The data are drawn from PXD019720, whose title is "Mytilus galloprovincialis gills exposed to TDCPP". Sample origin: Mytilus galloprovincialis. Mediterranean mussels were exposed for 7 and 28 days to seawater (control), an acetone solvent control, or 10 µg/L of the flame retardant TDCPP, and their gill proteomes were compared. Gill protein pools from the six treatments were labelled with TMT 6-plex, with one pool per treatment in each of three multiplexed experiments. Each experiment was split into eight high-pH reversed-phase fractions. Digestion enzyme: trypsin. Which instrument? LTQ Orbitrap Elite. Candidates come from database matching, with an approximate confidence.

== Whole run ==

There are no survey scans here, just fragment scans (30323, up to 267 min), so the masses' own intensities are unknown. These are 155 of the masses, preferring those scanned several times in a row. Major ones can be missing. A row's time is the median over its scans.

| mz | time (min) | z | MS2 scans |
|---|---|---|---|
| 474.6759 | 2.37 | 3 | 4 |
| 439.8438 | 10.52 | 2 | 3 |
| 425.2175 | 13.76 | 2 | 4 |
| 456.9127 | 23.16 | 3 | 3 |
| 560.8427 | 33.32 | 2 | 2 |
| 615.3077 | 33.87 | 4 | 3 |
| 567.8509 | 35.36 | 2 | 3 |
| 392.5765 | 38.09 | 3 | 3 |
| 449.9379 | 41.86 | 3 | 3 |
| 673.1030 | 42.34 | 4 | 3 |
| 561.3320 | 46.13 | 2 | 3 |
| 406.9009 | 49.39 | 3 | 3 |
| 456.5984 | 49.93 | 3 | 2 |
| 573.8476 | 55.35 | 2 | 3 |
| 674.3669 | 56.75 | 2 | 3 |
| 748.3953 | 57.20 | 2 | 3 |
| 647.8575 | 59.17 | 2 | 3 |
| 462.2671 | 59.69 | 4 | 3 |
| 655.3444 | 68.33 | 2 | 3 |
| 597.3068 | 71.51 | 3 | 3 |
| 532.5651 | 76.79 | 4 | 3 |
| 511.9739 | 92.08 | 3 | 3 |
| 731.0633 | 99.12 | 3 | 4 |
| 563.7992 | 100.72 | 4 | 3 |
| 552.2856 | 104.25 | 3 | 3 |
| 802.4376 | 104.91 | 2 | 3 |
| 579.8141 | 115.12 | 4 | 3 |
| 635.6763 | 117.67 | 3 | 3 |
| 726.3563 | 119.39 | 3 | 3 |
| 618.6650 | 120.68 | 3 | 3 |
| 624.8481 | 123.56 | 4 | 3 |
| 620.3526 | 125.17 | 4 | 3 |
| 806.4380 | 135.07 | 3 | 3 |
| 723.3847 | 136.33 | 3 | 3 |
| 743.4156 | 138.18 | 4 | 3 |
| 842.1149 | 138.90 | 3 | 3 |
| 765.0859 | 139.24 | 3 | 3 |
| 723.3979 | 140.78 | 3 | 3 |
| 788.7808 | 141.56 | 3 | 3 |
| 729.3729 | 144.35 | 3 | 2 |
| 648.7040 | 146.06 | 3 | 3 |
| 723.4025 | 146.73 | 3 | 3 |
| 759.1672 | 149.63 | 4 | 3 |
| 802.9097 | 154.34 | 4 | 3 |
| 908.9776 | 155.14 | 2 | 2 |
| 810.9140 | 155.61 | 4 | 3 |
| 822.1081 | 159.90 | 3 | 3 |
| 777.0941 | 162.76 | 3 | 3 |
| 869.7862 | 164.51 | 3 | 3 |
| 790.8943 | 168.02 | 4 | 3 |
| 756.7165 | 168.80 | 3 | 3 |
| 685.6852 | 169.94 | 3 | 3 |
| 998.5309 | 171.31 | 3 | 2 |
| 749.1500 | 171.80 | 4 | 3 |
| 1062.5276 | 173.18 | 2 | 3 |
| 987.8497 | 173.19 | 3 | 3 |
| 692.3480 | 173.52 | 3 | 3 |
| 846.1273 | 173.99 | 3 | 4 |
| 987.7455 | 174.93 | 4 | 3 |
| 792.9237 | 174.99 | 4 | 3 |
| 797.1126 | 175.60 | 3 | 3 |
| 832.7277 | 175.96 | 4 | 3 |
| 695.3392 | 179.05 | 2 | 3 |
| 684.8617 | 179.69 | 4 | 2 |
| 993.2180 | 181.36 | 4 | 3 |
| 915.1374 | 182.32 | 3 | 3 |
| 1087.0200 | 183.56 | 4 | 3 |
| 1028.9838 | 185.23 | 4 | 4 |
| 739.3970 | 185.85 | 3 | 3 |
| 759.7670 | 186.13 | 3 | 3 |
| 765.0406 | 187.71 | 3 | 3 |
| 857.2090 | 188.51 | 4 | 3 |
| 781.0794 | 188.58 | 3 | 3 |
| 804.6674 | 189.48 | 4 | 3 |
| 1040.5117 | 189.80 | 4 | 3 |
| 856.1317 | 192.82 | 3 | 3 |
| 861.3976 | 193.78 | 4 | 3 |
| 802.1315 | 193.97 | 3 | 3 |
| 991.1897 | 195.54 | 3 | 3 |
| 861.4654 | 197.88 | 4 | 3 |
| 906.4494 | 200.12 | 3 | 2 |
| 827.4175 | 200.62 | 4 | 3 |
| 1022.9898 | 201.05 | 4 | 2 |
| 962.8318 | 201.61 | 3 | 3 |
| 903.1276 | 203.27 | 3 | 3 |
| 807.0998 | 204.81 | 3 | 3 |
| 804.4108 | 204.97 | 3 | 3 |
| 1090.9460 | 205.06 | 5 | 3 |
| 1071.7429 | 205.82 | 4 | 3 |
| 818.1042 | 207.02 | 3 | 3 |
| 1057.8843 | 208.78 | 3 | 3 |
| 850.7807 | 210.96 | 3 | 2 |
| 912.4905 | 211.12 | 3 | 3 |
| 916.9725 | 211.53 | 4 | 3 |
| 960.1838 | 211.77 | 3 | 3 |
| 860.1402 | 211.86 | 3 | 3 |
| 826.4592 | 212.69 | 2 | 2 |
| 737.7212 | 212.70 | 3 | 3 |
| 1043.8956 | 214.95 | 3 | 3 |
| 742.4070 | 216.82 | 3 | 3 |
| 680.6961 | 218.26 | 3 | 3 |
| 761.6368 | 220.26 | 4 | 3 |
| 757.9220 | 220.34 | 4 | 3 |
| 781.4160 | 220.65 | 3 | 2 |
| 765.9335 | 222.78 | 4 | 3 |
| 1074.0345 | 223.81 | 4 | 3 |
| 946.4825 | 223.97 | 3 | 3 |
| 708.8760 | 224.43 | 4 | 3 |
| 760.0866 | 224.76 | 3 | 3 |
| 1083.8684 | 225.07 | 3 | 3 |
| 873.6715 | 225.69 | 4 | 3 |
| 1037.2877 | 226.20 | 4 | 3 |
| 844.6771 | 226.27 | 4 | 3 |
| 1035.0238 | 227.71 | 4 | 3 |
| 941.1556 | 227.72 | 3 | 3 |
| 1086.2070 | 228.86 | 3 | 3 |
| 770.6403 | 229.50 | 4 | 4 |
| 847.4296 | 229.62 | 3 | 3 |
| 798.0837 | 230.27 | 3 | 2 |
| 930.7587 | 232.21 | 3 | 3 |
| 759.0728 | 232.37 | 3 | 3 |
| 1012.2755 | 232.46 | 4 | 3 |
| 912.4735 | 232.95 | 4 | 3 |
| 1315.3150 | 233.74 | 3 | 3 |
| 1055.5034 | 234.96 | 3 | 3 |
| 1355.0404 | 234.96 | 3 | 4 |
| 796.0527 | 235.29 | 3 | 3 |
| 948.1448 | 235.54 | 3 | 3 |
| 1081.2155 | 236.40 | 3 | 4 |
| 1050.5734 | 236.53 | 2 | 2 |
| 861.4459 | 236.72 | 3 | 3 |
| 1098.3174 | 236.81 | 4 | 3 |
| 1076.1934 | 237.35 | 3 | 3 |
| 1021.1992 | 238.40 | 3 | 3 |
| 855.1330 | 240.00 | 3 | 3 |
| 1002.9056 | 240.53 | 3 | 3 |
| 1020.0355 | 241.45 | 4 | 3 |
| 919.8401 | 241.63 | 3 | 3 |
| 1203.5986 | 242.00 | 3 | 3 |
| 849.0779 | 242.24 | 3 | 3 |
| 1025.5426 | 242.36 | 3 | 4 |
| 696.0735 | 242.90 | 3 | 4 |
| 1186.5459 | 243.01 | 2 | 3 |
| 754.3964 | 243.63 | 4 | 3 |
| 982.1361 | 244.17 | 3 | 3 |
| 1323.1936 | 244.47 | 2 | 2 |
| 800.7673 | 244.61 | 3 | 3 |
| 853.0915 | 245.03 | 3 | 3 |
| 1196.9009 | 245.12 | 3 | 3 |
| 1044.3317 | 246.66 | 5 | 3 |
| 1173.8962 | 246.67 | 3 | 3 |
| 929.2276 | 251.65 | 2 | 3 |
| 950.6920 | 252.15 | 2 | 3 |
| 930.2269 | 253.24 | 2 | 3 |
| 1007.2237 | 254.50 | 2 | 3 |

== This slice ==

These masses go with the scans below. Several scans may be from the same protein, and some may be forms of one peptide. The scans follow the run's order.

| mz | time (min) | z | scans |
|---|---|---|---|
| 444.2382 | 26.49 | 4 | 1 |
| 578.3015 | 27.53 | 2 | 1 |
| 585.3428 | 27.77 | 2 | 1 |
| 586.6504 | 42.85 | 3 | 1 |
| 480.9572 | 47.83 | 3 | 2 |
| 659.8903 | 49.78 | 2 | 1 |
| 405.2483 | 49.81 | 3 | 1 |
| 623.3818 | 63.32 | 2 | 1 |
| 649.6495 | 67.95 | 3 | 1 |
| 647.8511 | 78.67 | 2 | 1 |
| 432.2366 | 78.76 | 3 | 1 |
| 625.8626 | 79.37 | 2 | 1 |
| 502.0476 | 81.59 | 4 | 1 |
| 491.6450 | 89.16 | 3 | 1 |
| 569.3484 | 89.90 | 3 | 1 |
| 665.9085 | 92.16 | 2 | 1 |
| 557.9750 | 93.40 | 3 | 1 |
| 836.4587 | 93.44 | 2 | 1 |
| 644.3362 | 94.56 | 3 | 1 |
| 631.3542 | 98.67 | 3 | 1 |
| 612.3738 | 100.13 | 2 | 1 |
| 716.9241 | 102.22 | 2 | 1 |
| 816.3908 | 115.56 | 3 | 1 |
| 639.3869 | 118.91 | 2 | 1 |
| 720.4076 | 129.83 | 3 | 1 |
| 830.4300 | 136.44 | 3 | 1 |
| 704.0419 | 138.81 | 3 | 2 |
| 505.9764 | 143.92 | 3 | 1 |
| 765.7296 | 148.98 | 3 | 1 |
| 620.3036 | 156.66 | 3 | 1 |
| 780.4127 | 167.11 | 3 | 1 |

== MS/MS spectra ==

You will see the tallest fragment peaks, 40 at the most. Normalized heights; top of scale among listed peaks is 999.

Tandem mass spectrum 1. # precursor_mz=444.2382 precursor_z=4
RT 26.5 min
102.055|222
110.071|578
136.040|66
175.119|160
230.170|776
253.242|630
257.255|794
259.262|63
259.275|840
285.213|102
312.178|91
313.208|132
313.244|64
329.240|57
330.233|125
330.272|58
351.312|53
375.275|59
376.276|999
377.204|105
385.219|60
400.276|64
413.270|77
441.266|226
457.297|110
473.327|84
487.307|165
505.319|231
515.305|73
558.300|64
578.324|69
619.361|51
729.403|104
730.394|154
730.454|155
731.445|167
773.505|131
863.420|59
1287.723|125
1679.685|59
Fragment annotation:
102.055	immonium E
110.071	immonium H
230.170	intact tag
376.276	y1
377.204	b1
385.219	internal LRD
441.266	b2-CH4SO
487.307	y2-H2O
505.319	y2
558.300	y7-NH3 2+
578.324	b3-CH4SO
619.361	y3
730.394	y4-H2O
Proposed peptides:
  [TMT6plex]-M[Oxidation]QHLRDENEK[TMT6plex], high

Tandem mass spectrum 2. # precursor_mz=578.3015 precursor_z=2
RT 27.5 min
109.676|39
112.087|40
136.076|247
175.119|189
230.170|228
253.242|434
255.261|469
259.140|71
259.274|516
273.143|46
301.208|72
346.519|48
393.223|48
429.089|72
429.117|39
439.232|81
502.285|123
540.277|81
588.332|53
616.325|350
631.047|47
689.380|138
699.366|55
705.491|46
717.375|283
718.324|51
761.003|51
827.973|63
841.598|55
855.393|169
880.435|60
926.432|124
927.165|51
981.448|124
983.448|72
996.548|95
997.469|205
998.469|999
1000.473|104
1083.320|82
Fragment annotation:
112.087	immonium R-NH3
136.076	immonium Y
175.119	y1
230.170	intact tag
259.140	y2-NH3
301.208	b1
439.232	y3
502.285	b4
540.277	y4
588.332	a5
616.325	b5
689.380	a6
699.366	b6-H2O
717.375	b6
855.393	y8
880.435	b7
Proposed peptides:
  [TMT6plex]-AGSGNTYTR, high

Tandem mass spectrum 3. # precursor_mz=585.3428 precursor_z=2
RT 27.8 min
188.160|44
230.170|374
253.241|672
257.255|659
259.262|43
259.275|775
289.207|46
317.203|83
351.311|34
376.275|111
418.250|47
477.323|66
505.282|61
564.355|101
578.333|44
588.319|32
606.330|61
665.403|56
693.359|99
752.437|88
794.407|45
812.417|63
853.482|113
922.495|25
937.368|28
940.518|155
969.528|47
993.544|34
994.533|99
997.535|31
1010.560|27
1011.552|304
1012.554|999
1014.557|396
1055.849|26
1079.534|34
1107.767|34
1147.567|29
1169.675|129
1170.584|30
Fragment annotation:
230.170	intact tag
289.207	a1
317.203	b1
376.275	y1
418.250	b2
477.323	y2
505.282	b3
564.355	y3
578.333	a4
588.319	b4-H2O
606.330	b4
665.403	y4
693.359	b5
752.437	y5
794.407	b6
853.482	y6
1169.675	precursor
Proposed peptides:
  [TMT6plex]-STSTSTK[TMT6plex], high

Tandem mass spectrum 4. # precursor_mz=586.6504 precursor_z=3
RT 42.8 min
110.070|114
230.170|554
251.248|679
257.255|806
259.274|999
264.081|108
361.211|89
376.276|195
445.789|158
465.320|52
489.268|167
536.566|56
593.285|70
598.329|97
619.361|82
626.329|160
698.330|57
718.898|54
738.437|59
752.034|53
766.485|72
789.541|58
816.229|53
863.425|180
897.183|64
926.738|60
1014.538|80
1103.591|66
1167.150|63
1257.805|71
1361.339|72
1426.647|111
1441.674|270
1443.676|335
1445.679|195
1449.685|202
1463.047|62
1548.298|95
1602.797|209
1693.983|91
Against scan 1, this peptide measures about 15.99 Da lighter. The peaks in common include that scan's y1 and y3. Shifted by that mass: that scan's b1 to 361.211.
Fragment annotation:
110.070	immonium H
230.170	intact tag
361.211	b1
376.276	y1
489.268	b2
598.329	a3
619.361	y3
626.329	b3
863.425	y5
Proposed peptides:
  [TMT6plex]-MQHLRDENEK[TMT6plex], high

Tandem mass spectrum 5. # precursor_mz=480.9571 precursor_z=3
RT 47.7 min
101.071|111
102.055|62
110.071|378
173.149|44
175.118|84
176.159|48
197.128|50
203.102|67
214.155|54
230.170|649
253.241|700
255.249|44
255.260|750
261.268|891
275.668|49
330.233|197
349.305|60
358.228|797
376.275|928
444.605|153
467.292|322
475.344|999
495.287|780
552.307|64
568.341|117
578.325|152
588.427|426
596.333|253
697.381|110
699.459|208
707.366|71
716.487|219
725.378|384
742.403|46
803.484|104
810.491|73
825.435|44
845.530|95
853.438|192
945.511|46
Fragment annotation:
101.071	immonium Q
102.055	immonium E
110.071	immonium H
230.170	intact tag
330.233	a1
358.228	b1
376.275	y1
467.292	a2
475.344	y2
495.287	b2
568.341	a3
578.325	b3-H2O
588.427	y3
596.333	b3
697.381	a4
699.459	y4-NH3
707.366	b4-H2O
716.487	y4
725.378	b4
825.435	a5
845.530	y5
853.438	b5
Proposed peptides:
  [TMT6plex]-QHTEQLVK[TMT6plex], high

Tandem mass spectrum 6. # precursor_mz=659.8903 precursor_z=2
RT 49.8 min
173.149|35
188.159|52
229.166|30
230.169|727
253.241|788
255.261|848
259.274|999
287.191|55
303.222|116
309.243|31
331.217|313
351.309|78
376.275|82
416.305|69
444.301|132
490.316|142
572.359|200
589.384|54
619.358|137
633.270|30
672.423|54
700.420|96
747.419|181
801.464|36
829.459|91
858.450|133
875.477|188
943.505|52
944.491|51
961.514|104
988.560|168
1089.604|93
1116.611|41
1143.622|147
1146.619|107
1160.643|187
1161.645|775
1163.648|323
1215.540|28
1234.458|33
Fragment annotation:
230.169	intact tag
303.222	a1
331.217	b1
376.275	y1
416.305	a2
444.301	b2
490.316	y2
572.359	b3
619.358	y3
672.423	a4
700.420	b4
747.419	y4
801.464	a5
829.459	b5
858.450	y5-NH3
875.477	y5
943.505	b6
988.560	y6
Proposed peptides:
  [TMT6plex]-TIQQENK[TMT6plex], high

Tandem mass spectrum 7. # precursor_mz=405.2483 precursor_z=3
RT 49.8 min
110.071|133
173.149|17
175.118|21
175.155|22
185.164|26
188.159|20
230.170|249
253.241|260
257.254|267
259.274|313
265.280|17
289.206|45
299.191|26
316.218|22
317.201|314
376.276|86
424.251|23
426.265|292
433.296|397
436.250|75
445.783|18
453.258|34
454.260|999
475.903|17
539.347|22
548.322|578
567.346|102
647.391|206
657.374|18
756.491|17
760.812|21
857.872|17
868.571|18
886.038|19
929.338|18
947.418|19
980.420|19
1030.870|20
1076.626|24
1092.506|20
Fragment annotation:
110.071	immonium H
230.170	intact tag
289.206	a1
317.201	b1
376.276	y1
426.265	a2
433.296	y2
436.250	b2-H2O
454.260	b2
539.347	a3
548.322	y3
567.346	b3
647.391	y4
Proposed peptides:
  [TMT6plex]-SHLVDGK[TMT6plex], high

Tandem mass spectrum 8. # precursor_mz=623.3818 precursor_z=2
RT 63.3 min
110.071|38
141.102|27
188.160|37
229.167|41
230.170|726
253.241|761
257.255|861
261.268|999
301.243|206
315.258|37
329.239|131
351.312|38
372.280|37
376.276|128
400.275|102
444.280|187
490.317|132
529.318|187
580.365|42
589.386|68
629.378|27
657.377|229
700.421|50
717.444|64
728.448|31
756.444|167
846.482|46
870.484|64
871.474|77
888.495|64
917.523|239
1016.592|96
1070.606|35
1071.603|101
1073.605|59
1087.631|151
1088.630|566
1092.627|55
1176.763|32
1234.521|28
Fragment annotation:
230.170	intact tag
301.243	a1
329.239	b1
372.280	a2
376.276	y1
400.275	b2
490.317	y2
529.318	b3
589.386	y3
629.378	a4
657.377	b4
700.421	y4-NH3
717.444	y4
728.448	a5
756.444	b5
846.482	y5
870.484	b6
917.523	y6
Proposed peptides:
  [TMT6plex]-VAEQVNK[TMT6plex], high

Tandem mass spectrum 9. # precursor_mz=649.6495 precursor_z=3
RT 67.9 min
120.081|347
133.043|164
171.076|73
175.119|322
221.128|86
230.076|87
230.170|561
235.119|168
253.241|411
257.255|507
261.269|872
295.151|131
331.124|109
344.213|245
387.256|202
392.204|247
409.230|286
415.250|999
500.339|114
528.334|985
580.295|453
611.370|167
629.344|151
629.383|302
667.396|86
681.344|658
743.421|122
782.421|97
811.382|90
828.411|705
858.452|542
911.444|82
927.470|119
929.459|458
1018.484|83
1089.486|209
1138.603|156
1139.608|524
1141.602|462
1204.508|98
Fragment annotation:
120.081	immonium F
133.043	immonium C(cam)
175.119	y1
230.076	internal ND
230.170	intact tag
235.119	internal PH
295.151	y2-NH3
331.124	internal TND
344.213	b1
387.256	a2
392.204	y3-NH3
409.230	y3
415.250	b2
500.339	a3
528.334	b3
580.295	y5
611.370	b4-H2O
629.383	b4
681.344	y6
743.421	b5
811.382	y7-NH3
828.411	y7
858.452	b6
911.444	y8-H2O
929.459	y8
1018.484	b7
1089.486	y9
1204.508	y10
Proposed peptides:
  [TMT6plex]-NAITNDC[Carbamidomethyl]TFTGNPHR, high

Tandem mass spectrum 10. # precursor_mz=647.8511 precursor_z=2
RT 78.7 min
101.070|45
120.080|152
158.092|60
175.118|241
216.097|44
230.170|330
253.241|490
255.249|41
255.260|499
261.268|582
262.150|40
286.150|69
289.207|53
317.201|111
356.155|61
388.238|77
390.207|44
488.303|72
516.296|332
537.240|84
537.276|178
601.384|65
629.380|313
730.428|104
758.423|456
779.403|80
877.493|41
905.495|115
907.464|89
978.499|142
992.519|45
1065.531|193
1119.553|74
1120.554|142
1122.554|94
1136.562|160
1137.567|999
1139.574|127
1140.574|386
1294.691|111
Fragment annotation:
101.070	immonium Q
120.080	immonium F
158.092	y1-NH3
175.118	y1
230.170	intact tag
286.150	y2-NH3
289.207	a1
317.201	b1
388.238	b2
390.207	y3
488.303	a3
516.296	b3
537.276	y4
601.384	a4
629.380	b4
730.428	a5
758.423	b5
779.403	y6
877.493	a6
905.495	b6
907.464	y7
978.499	y8
992.519	b7
1294.691	precursor
Proposed peptides:
  [TMT6plex]-SAQLEFSQR, high

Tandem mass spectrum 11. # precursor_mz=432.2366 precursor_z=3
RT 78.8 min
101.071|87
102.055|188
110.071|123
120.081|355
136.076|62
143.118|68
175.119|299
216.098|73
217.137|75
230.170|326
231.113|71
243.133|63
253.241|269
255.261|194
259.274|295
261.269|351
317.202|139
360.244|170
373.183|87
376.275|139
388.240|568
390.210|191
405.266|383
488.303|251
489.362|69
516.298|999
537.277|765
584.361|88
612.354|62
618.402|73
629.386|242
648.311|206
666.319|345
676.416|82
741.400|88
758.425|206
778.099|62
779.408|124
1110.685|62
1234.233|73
The same neutral mass as scan 10, in a different charge state and at about the same time. Shared peaks include that scan's b2, b3, b4, b5, y1, y3, y4 and y6.
Fragment annotation:
101.071	immonium Q
102.055	immonium E
120.081	immonium F
175.119	y1
216.098	internal SQ
230.170	intact tag
243.133	internal LE
317.202	b1
360.244	a2
373.183	y3-NH3
388.240	b2
390.210	y3
488.303	a3
516.298	b3
537.277	y4
612.354	b4-NH3
629.386	b4
648.311	y5-H2O
666.319	y5
741.400	b5-NH3
758.425	b5
779.408	y6
Proposed peptides:
  [TMT6plex]-SAQLEFSQR, high

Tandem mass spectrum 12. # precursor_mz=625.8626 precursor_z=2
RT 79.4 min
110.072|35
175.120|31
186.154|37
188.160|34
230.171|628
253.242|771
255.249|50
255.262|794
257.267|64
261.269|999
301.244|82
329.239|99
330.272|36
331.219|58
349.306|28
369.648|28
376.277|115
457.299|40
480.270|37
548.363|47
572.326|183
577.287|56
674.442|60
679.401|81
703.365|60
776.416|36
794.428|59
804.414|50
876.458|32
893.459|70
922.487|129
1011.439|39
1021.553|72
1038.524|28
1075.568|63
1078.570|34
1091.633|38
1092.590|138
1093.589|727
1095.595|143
Fragment annotation:
230.171	intact tag
301.244	a1
329.239	b1
376.277	y1
457.299	b2
548.363	y3
572.326	b3
679.401	y4
703.365	b4
776.416	y5-H2O
794.428	y5
804.414	b5
922.487	y6
Proposed peptides:
  [TMT6plex]-VQDMTAK[TMT6plex], high

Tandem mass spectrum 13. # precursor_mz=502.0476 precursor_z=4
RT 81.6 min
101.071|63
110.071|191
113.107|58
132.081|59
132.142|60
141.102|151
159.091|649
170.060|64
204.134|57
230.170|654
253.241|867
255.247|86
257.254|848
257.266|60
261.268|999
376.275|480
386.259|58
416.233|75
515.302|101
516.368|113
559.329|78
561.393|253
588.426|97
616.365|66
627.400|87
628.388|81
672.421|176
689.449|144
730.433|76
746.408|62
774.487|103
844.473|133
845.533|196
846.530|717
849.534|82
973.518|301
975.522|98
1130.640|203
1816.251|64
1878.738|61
Fragment annotation: none
Proposed peptides: unidentified

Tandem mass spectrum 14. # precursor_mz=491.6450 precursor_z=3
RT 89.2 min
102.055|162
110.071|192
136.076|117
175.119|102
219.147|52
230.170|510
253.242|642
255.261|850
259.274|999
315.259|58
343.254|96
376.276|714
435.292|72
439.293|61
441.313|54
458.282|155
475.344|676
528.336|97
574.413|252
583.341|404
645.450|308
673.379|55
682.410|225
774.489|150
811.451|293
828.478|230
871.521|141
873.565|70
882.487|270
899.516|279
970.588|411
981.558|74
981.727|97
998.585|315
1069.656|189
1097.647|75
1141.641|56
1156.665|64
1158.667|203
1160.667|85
Fragment annotation:
102.055	immonium E
230.170	intact tag
376.276	y1
475.344	y2
574.413	y3
583.341	b3-NH3
645.450	y4
682.410	b4-NH3
774.489	y5
811.451	b5-NH3
828.478	b5
871.521	a6
873.565	y6
882.487	b6-NH3
899.516	b6
970.588	a7
981.558	b7-NH3
998.585	b7
1069.656	a8
1097.647	b8
Proposed peptides:
  [TMT6plex]-VRDVEAVVK[TMT6plex], high

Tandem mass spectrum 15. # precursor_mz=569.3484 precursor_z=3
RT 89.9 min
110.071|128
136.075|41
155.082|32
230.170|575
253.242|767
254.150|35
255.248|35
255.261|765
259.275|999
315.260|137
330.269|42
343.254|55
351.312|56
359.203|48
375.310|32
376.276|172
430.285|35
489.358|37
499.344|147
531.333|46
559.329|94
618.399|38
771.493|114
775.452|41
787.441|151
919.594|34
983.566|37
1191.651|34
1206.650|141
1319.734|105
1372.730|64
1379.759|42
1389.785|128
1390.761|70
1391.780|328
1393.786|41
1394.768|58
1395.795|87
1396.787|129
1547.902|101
Fragment annotation:
230.170	intact tag
315.260	a1
343.254	b1
376.276	y1
430.285	b2
531.333	a3
559.329	b3
787.441	b5
919.594	y4
Proposed peptides:
  [TMT6plex]-LSEIDEGK[TMT6plex]K[TMT6plex], fairly high

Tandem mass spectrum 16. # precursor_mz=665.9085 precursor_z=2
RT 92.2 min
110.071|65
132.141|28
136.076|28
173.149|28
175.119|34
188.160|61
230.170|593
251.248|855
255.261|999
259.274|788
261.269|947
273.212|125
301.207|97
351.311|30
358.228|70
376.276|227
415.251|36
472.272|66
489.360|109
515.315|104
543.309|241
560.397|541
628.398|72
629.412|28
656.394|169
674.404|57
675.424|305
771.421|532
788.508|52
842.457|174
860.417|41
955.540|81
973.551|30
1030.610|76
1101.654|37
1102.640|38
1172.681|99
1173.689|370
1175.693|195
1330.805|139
Fragment annotation:
230.170	intact tag
273.212	a1
301.207	b1
358.228	b2
376.276	y1
415.251	b3
472.272	b4
489.360	y2
515.315	a5
543.309	b5
560.397	y3
628.398	a6
656.394	b6
675.424	y4
771.421	b7
788.508	y5
842.457	b8
955.540	b9
1030.610	y9
1330.805	precursor
Proposed peptides:
  [TMT6plex]-AGGGALN[Deamidated]ALK[TMT6plex], high

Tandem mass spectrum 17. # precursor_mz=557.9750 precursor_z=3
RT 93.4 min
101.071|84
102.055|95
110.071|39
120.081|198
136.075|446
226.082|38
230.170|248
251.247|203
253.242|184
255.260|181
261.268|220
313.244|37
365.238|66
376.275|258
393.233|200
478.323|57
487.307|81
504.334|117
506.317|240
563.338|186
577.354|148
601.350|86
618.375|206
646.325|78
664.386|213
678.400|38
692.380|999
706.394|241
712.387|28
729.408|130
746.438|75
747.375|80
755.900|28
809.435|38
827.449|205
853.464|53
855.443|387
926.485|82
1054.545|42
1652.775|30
Fragment annotation:
101.071	immonium Q
102.055	immonium E
136.075	immonium Y
230.170	intact tag
365.238	a1
376.275	y1
393.233	b1
478.323	a2
487.307	y2-NH3
504.334	y2
506.317	b2
563.338	b3
601.350	y3-NH3
618.375	y3
664.386	a4
692.380	b4
729.408	y4-NH3
746.438	y4
827.449	a5
855.443	b5
926.485	b6
1054.545	b7
Proposed peptides:
  [TMT6plex]-YIGEYAQNQK[TMT6plex], high

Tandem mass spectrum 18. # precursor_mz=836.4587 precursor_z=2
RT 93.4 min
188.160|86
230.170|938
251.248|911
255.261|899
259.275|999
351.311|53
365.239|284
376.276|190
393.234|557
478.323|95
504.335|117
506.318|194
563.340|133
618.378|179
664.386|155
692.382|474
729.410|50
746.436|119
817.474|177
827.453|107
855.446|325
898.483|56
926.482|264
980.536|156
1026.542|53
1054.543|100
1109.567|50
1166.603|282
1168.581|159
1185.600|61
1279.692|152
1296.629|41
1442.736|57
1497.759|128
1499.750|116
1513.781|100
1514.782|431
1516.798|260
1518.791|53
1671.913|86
The same neutral mass as scan 17, at another charge and at about the same time. Recurring here: scan 17's b4, b5, b6, b7, y1, y2, y3 and y4.
Fragment annotation:
230.170	intact tag
365.239	a1
376.276	y1
393.234	b1
478.323	a2
504.335	y2
506.318	b2
563.340	b3
618.378	y3
664.386	a4
692.382	b4
729.410	y4-NH3
746.436	y4
817.474	y5
827.453	precursor-H2O 2+
855.446	b5
898.483	a6
926.482	b6
980.536	y6
1026.542	a7
1054.543	b7
1166.603	y8
1168.581	b8
1279.692	y9
1671.913	precursor
Proposed peptides:
  [TMT6plex]-YIGEYAQNQK[TMT6plex], high

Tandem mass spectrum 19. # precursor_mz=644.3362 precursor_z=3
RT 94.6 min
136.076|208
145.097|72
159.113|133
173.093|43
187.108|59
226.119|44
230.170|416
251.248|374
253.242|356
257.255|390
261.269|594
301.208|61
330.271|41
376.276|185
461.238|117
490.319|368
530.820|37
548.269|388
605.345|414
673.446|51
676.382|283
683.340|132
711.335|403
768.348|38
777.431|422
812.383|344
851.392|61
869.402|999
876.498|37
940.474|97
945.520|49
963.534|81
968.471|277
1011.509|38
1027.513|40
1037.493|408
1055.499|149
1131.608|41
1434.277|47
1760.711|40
Fragment annotation:
136.076	immonium Y
145.097	internal TA-CO
159.113	internal VS-CO
173.093	internal TA
187.108	internal VS
230.170	intact tag
301.208	b1
376.276	y1
461.238	b2
490.319	y2
548.269	b3
605.345	y3
676.382	y4
683.340	a4
711.335	b4
777.431	y5
812.383	b5
851.392	b6-H2O
869.402	b6
876.498	y6
940.474	a7
945.520	y7-H2O
963.534	y7
968.471	b7
1027.513	a8
1037.493	b8-H2O
1055.499	b8
Proposed peptides:
  [TMT6plex]-AC[Carbamidomethyl]SYTGVSVTADNK[TMT6plex], high

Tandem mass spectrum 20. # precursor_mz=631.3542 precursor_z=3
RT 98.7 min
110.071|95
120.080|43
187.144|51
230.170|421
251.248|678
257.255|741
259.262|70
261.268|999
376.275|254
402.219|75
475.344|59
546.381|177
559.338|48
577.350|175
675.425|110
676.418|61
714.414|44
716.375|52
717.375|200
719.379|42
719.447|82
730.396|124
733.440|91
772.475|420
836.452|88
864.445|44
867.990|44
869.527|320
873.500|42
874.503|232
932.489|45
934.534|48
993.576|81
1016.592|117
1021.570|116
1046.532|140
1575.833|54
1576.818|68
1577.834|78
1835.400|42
Fragment annotation:
230.170	intact tag
376.275	y1
559.338	y4-H2O
577.350	y4
676.418	y5
730.396	b5
733.440	y6
932.489	b7
1046.532	b8
Proposed peptides:
  [TMT6plex]-TQN[Deamidated]GVTTNIGVGSGK[TMT6plex], fairly high

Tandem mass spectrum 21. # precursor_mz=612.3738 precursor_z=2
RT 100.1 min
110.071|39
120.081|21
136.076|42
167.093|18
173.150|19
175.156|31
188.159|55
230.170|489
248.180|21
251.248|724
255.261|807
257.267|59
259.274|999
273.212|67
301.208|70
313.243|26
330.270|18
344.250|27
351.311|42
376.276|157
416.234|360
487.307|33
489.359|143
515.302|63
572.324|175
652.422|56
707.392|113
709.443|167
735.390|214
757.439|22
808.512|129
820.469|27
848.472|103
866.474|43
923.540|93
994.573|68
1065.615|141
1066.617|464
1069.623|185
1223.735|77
Fragment annotation:
136.076	immonium Y
230.170	intact tag
273.212	a1
301.208	b1
376.276	y1
416.234	b2
487.307	a3
489.359	y2
515.302	b3
572.324	b4
652.422	y3
707.392	a5
709.443	y4
735.390	b5
808.512	y5
848.472	b6
923.540	y6
1223.735	precursor
Proposed peptides:
  [TMT6plex]-ADVGYLK[TMT6plex], high

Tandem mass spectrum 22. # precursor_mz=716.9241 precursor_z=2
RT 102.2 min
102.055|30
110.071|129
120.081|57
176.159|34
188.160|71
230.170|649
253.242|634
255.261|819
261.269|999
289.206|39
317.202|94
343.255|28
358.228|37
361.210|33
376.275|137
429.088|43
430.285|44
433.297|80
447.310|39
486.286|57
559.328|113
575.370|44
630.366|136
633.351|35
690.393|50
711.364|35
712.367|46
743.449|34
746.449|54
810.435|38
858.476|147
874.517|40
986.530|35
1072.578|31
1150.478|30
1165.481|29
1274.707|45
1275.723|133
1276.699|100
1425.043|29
Fragment annotation:
102.055	immonium E
230.170	intact tag
289.206	a1
317.202	b1
376.275	y1
430.285	b2
447.310	y2
559.328	b3
575.370	y3
630.366	b4
690.393	y4
743.449	b5
858.476	b6
874.517	y6
986.530	b7
Proposed peptides:
  [TMT6plex]-SLEAIDQAK[TMT6plex], high

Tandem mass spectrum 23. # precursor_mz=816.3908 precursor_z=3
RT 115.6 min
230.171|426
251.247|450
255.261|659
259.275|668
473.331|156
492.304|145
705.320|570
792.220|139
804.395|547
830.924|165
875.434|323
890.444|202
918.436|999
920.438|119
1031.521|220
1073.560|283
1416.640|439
Fragment annotation:
230.171	intact tag
705.320	b3
804.395	b4
875.434	y8
890.444	a5
918.436	b5
1031.521	b6
1416.640	y13
Proposed peptides:
  [TMT6plex]-WC[Carbamidomethyl]EVNIPNSNEAGQQTQSR, fairly high

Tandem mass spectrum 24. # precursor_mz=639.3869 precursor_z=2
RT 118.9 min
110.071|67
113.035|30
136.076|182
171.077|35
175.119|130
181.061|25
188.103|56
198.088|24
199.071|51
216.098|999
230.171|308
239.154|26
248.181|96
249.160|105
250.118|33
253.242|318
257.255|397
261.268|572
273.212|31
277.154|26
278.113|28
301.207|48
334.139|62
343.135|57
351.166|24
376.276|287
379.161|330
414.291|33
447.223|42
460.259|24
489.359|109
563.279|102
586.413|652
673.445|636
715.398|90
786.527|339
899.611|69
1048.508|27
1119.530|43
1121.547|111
Fragment annotation:
136.076	immonium Y
188.103	a2
198.088	b2-H2O
199.071	b2-NH3
216.098	b2
230.171	intact tag
249.160	internal YI-CO
250.118	internal NY-CO
277.154	internal YI
278.113	internal NY
351.166	a3
376.276	y1
379.161	b3
489.359	y2
586.413	y3
673.445	y4
786.527	y5
899.611	y6
Proposed peptides:
  TNYIISPLK[TMT6plex], high

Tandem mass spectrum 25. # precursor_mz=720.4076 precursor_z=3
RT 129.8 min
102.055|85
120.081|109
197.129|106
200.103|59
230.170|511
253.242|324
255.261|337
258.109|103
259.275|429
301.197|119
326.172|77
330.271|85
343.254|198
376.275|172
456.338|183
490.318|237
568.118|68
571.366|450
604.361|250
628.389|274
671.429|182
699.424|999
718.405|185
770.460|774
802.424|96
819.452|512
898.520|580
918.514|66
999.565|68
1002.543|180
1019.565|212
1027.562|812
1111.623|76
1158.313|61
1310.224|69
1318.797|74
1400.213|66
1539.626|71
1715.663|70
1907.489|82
Fragment annotation:
102.055	immonium E
200.103	internal AQ
230.170	intact tag
258.109	internal QE
343.254	b1
376.275	y1
456.338	b2
490.318	y2
571.366	b3
604.361	y3
628.389	b4
671.429	a5
699.424	b5
718.405	y4
770.460	b6
802.424	y5-NH3
819.452	y5
898.520	b7
918.514	y6
999.565	a8
1002.543	y7-NH3
1019.565	y7
1027.562	b8
Proposed peptides:
  [TMT6plex]-IIN[Deamidated]GAAQEITVTNNNK[TMT6plex], high

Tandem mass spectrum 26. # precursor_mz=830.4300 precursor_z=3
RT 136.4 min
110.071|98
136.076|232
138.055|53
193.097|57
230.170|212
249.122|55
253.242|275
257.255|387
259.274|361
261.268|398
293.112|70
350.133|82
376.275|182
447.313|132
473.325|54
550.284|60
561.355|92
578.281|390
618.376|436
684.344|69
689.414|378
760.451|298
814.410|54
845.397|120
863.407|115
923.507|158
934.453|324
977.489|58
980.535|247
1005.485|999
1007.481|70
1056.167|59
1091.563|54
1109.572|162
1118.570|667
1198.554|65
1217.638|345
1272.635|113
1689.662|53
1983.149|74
Fragment annotation:
136.076	immonium Y
230.170	intact tag
293.112	internal YE
350.133	internal YEG
376.275	y1
447.313	y2
550.284	a3
561.355	y3
578.281	b3
618.376	y4
689.414	y5
760.451	y6
845.397	b6-H2O
863.407	b6
923.507	y7
934.453	b7
977.489	a8
980.535	y8
1005.485	b8
1091.563	y9-H2O
1109.572	y9
1118.570	b9
1217.638	b10
1272.635	y10
Proposed peptides:
  [TMT6plex]-TSC[Carbamidomethyl]PSTAALVYEGYAAGNAK[TMT6plex], high

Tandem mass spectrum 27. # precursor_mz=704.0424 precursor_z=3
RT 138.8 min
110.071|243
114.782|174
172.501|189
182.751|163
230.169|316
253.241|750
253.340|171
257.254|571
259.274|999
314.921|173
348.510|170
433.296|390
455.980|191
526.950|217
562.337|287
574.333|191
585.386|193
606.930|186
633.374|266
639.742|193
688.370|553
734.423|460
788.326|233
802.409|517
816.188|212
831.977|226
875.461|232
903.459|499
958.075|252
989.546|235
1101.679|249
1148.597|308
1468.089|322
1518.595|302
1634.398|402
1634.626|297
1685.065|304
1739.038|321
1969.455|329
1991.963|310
Fragment annotation:
230.169	intact tag
433.296	y2
562.337	y3
633.374	y4
688.370	b4
734.423	y5
802.409	b5
875.461	a6
903.459	b6
Proposed peptides:
  [TMT6plex]-ELTDNTLC[Carbamidomethyl]SITAEGK[TMT6plex], high

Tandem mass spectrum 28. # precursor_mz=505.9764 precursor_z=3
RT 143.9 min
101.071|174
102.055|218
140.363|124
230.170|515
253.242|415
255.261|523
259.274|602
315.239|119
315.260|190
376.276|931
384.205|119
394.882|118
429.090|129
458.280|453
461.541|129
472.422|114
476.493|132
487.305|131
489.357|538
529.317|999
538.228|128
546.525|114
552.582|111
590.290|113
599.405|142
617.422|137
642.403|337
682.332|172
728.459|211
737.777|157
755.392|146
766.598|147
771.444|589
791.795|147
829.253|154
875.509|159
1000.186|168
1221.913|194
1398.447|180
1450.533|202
Fragment annotation:
101.071	immonium Q
102.055	immonium E
230.170	intact tag
315.260	a1
376.276	y1
458.280	b2
489.357	y2
529.317	b3
599.405	y3-H2O
617.422	y3
642.403	b4
771.444	b5
Proposed peptides:
  [TMT6plex]-IDALEQQLK[TMT6plex], high

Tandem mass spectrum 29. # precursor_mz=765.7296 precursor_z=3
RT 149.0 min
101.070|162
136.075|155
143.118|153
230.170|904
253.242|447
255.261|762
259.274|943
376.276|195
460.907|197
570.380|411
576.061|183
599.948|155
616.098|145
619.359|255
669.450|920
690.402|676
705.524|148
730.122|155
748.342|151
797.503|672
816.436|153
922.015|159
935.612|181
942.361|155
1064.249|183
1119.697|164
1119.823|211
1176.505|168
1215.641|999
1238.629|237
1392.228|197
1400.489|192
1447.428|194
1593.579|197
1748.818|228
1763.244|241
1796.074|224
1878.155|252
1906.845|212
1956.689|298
Fragment annotation:
101.070	immonium Q
230.170	intact tag
376.276	y1
570.380	b3
619.359	y3
669.450	b4
690.402	y4
797.503	b5
1215.641	b9
Proposed peptides:
  [TMT6plex]-LNIVQSESDMMQAENK[TMT6plex], fairly high

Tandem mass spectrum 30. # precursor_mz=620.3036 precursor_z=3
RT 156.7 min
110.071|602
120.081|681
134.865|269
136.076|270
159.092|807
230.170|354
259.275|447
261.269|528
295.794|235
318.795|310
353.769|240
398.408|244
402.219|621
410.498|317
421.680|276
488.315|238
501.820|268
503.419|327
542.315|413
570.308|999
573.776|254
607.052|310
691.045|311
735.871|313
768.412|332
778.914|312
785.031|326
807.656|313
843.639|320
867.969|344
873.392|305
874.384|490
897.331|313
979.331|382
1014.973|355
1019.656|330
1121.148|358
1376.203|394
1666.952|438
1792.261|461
Fragment annotation:
120.081	immonium F
136.076	immonium Y
159.092	immonium W
230.170	intact tag
402.219	b2
542.315	a4
570.308	b4
768.412	b6
873.392	y6
Proposed peptides:
  [TMT6plex]-GDPAPTFAWYYADR, fairly high

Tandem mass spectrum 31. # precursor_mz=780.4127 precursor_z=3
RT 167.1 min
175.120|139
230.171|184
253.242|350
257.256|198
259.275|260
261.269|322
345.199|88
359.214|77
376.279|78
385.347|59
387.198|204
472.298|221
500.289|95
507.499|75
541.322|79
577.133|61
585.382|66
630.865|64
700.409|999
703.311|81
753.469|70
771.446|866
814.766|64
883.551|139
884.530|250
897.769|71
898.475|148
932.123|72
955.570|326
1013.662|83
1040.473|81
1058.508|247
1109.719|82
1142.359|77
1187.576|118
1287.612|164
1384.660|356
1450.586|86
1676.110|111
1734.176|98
Fragment annotation:
175.120	y1
230.171	intact tag
359.214	b1
387.198	y3
472.298	b2
500.289	y4
585.382	b3
700.409	b4
771.446	b5
884.530	b6
898.475	y8
955.570	b7
1058.508	y9
1287.612	y11
1384.660	y12
Proposed peptides:
  [TMT6plex]-ELIDAIAPTQC[Carbamidomethyl]GNLNLPDR, high

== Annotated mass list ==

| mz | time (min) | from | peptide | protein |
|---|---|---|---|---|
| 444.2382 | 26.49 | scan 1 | [TMT6plex]-M[Oxidation]QHLRDENEK[TMT6plex] | Tropomyosin (A0A8B6F9E9) |
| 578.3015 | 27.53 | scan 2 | [TMT6plex]-AGSGNTYTR | Short-chain collagen C4-like (A0A8B6FC70) |
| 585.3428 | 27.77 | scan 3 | [TMT6plex]-STSTSTK[TMT6plex] | DnaJ homolog subfamily B member 6 (A0A8B6E247) |
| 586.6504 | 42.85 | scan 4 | [TMT6plex]-MQHLRDENEK[TMT6plex] | Tropomyosin (A0A8B6F9E9) |
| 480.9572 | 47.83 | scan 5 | [TMT6plex]-QHTEQLVK[TMT6plex] | NADH dehydrogenase (Ubiquinone) 1 alpha subcomplex subunit 5 (A0A8B6FVU5) |
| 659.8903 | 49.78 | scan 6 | [TMT6plex]-TIQQENK[TMT6plex] | EML-like second beta-propeller domain-containing protein (A0A8B6GWZ7) |
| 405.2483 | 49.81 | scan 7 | [TMT6plex]-SHLVDGK[TMT6plex] | DnaJ homolog subfamily B member 6 (A0A8B6E247) |
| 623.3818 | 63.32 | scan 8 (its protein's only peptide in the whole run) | [TMT6plex]-VAEQVNK[TMT6plex] | E3 ubiquitin-protein ligase UBR4 (A0A8B6FN33) (rests on one peptide) |
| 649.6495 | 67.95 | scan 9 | [TMT6plex]-NAITNDC[Carbamidomethyl]TFTGNPHR | Uncharacterized protein (A0A8B6BE56) |
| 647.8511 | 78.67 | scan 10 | [TMT6plex]-SAQLEFSQR | Tropomyosin (A0A8B6F9E9) |
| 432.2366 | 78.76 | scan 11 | [TMT6plex]-SAQLEFSQR | Tropomyosin (A0A8B6F9E9) |
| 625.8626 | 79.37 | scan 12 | [TMT6plex]-VQDMTAK[TMT6plex] | EML-like second beta-propeller domain-containing protein (A0A8B6GWZ7) |
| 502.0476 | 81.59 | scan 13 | unknown | - |
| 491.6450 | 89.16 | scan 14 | [TMT6plex]-VRDVEAVVK[TMT6plex] | EML-like second beta-propeller domain-containing protein (A0A8B6GWZ7) |
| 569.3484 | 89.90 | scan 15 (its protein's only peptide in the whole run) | [TMT6plex]-LSEIDEGK[TMT6plex]K[TMT6plex] | Enkurin domain-containing protein (A0A8B6CEM6) (rests on one peptide) |
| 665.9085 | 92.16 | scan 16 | [TMT6plex]-AGGGALN[Deamidated]ALK[TMT6plex] | Tropomyosin (A0A8B6F9E9) |
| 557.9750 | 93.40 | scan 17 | [TMT6plex]-YIGEYAQNQK[TMT6plex] | Radial spoke head 1 homolog (A0A8B6D4J4) |
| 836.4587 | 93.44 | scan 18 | [TMT6plex]-YIGEYAQNQK[TMT6plex] | Radial spoke head 1 homolog (A0A8B6D4J4) |
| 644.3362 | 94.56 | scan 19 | [TMT6plex]-AC[Carbamidomethyl]SYTGVSVTADNK[TMT6plex] | EML-like second beta-propeller domain-containing protein (A0A8B6GWZ7) |
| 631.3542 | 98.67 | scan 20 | [TMT6plex]-TQN[Deamidated]GVTTNIGVGSGK[TMT6plex] | Hemicentin (A0A8B6HCL2) |
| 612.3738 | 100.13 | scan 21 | [TMT6plex]-ADVGYLK[TMT6plex] | Link domain-containing protein (A0A8B6BRW7) |
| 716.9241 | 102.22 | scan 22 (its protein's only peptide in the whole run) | [TMT6plex]-SLEAIDQAK[TMT6plex] | Carnitine O-acetyltransferase (A0A8B6DJD2) (rests on one peptide) |
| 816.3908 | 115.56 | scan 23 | [TMT6plex]-WC[Carbamidomethyl]EVNIPNSNEAGQQTQSR | RRM domain-containing protein (A0A8B6CAQ7) |
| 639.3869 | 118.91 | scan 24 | TNYIISPLK[TMT6plex] | Link domain-containing protein (A0A8B6BRW7) |
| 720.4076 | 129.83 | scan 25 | [TMT6plex]-IIN[Deamidated]GAAQEITVTNNNK[TMT6plex] | Hemicentin (A0A8B6HCL2) |
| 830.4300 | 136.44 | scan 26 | [TMT6plex]-TSC[Carbamidomethyl]PSTAALVYEGYAAGNAK[TMT6plex] | Short-chain collagen C4-like (A0A8B6FC70) |
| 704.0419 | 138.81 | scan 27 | [TMT6plex]-ELTDNTLC[Carbamidomethyl]SITAEGK[TMT6plex] | CAII |
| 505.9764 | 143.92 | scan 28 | [TMT6plex]-IDALEQQLK[TMT6plex] | Tropomyosin (A0A8B6F9E9) |
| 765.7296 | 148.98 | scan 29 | [TMT6plex]-LNIVQSESDMMQAENK[TMT6plex] | NADH dehydrogenase (Ubiquinone) 1 alpha subcomplex subunit 5 (A0A8B6FVU5) |
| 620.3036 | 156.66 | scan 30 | [TMT6plex]-GDPAPTFAWYYADR | Hemicentin (A0A8B6HCL2) |
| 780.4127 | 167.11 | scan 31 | [TMT6plex]-ELIDAIAPTQC[Carbamidomethyl]GNLNLPDR | Uncharacterized protein (A0A8B6BE56) |

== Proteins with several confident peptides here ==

- Scans 1, 4, 10, 11, 16 and 28: 4 peptides of Tropomyosin (MGAL_10B038529, A0A8B6F9E9). These scans cover residues 5-14, 17-26, 35-43 and 108-116 of its 251 residues.
- Scans 2 and 26: 2 peptides of Short-chain collagen C4-like (MGAL_10B013661, A0A8B6FC70). These scans cover residues 66-74 and 78-97 of its 249 residues.
- Scans 3 and 7: 2 peptides of DnaJ homolog subfamily B member 6 (MGAL_10B043089, A0A8B6E247). These scans cover residues 229-235 and 265-271 of its 277 residues.
- Scans 5 and 29: 2 peptides of NADH dehydrogenase (Ubiquinone) 1 alpha subcomplex subunit 5 (MGAL_10B064617, A0A8B6FVU5). These scans cover residues 59-66 and 69-84 of its 129 residues.
- Scans 6, 12, 14 and 19: 4 peptides of EML-like second beta-propeller domain-containing protein (MGAL_10B092170B, A0A8B6GWZ7). These scans cover residues 585-598, 871-877, 955-961 and 1079-1087 of its 1274 residues.
- Scans 9 and 31: 2 peptides of Uncharacterized protein (MGAL_10B025067, A0A8B6BE56). These scans cover residues 69-83 and 98-116 of its 137 residues.
- Scans 20, 25 and 30: 3 peptides of Hemicentin (MGAL_10B039176, A0A8B6HCL2). These scans cover residues 1579-1593, 3385-3400 and 3965-3978 of its 4279 residues.
- Scans 21 and 24: 2 peptides of Link domain-containing protein (MGAL_10B058414, A0A8B6BRW7). These scans cover residues 418-424 and 831-839 of its 1078 residues.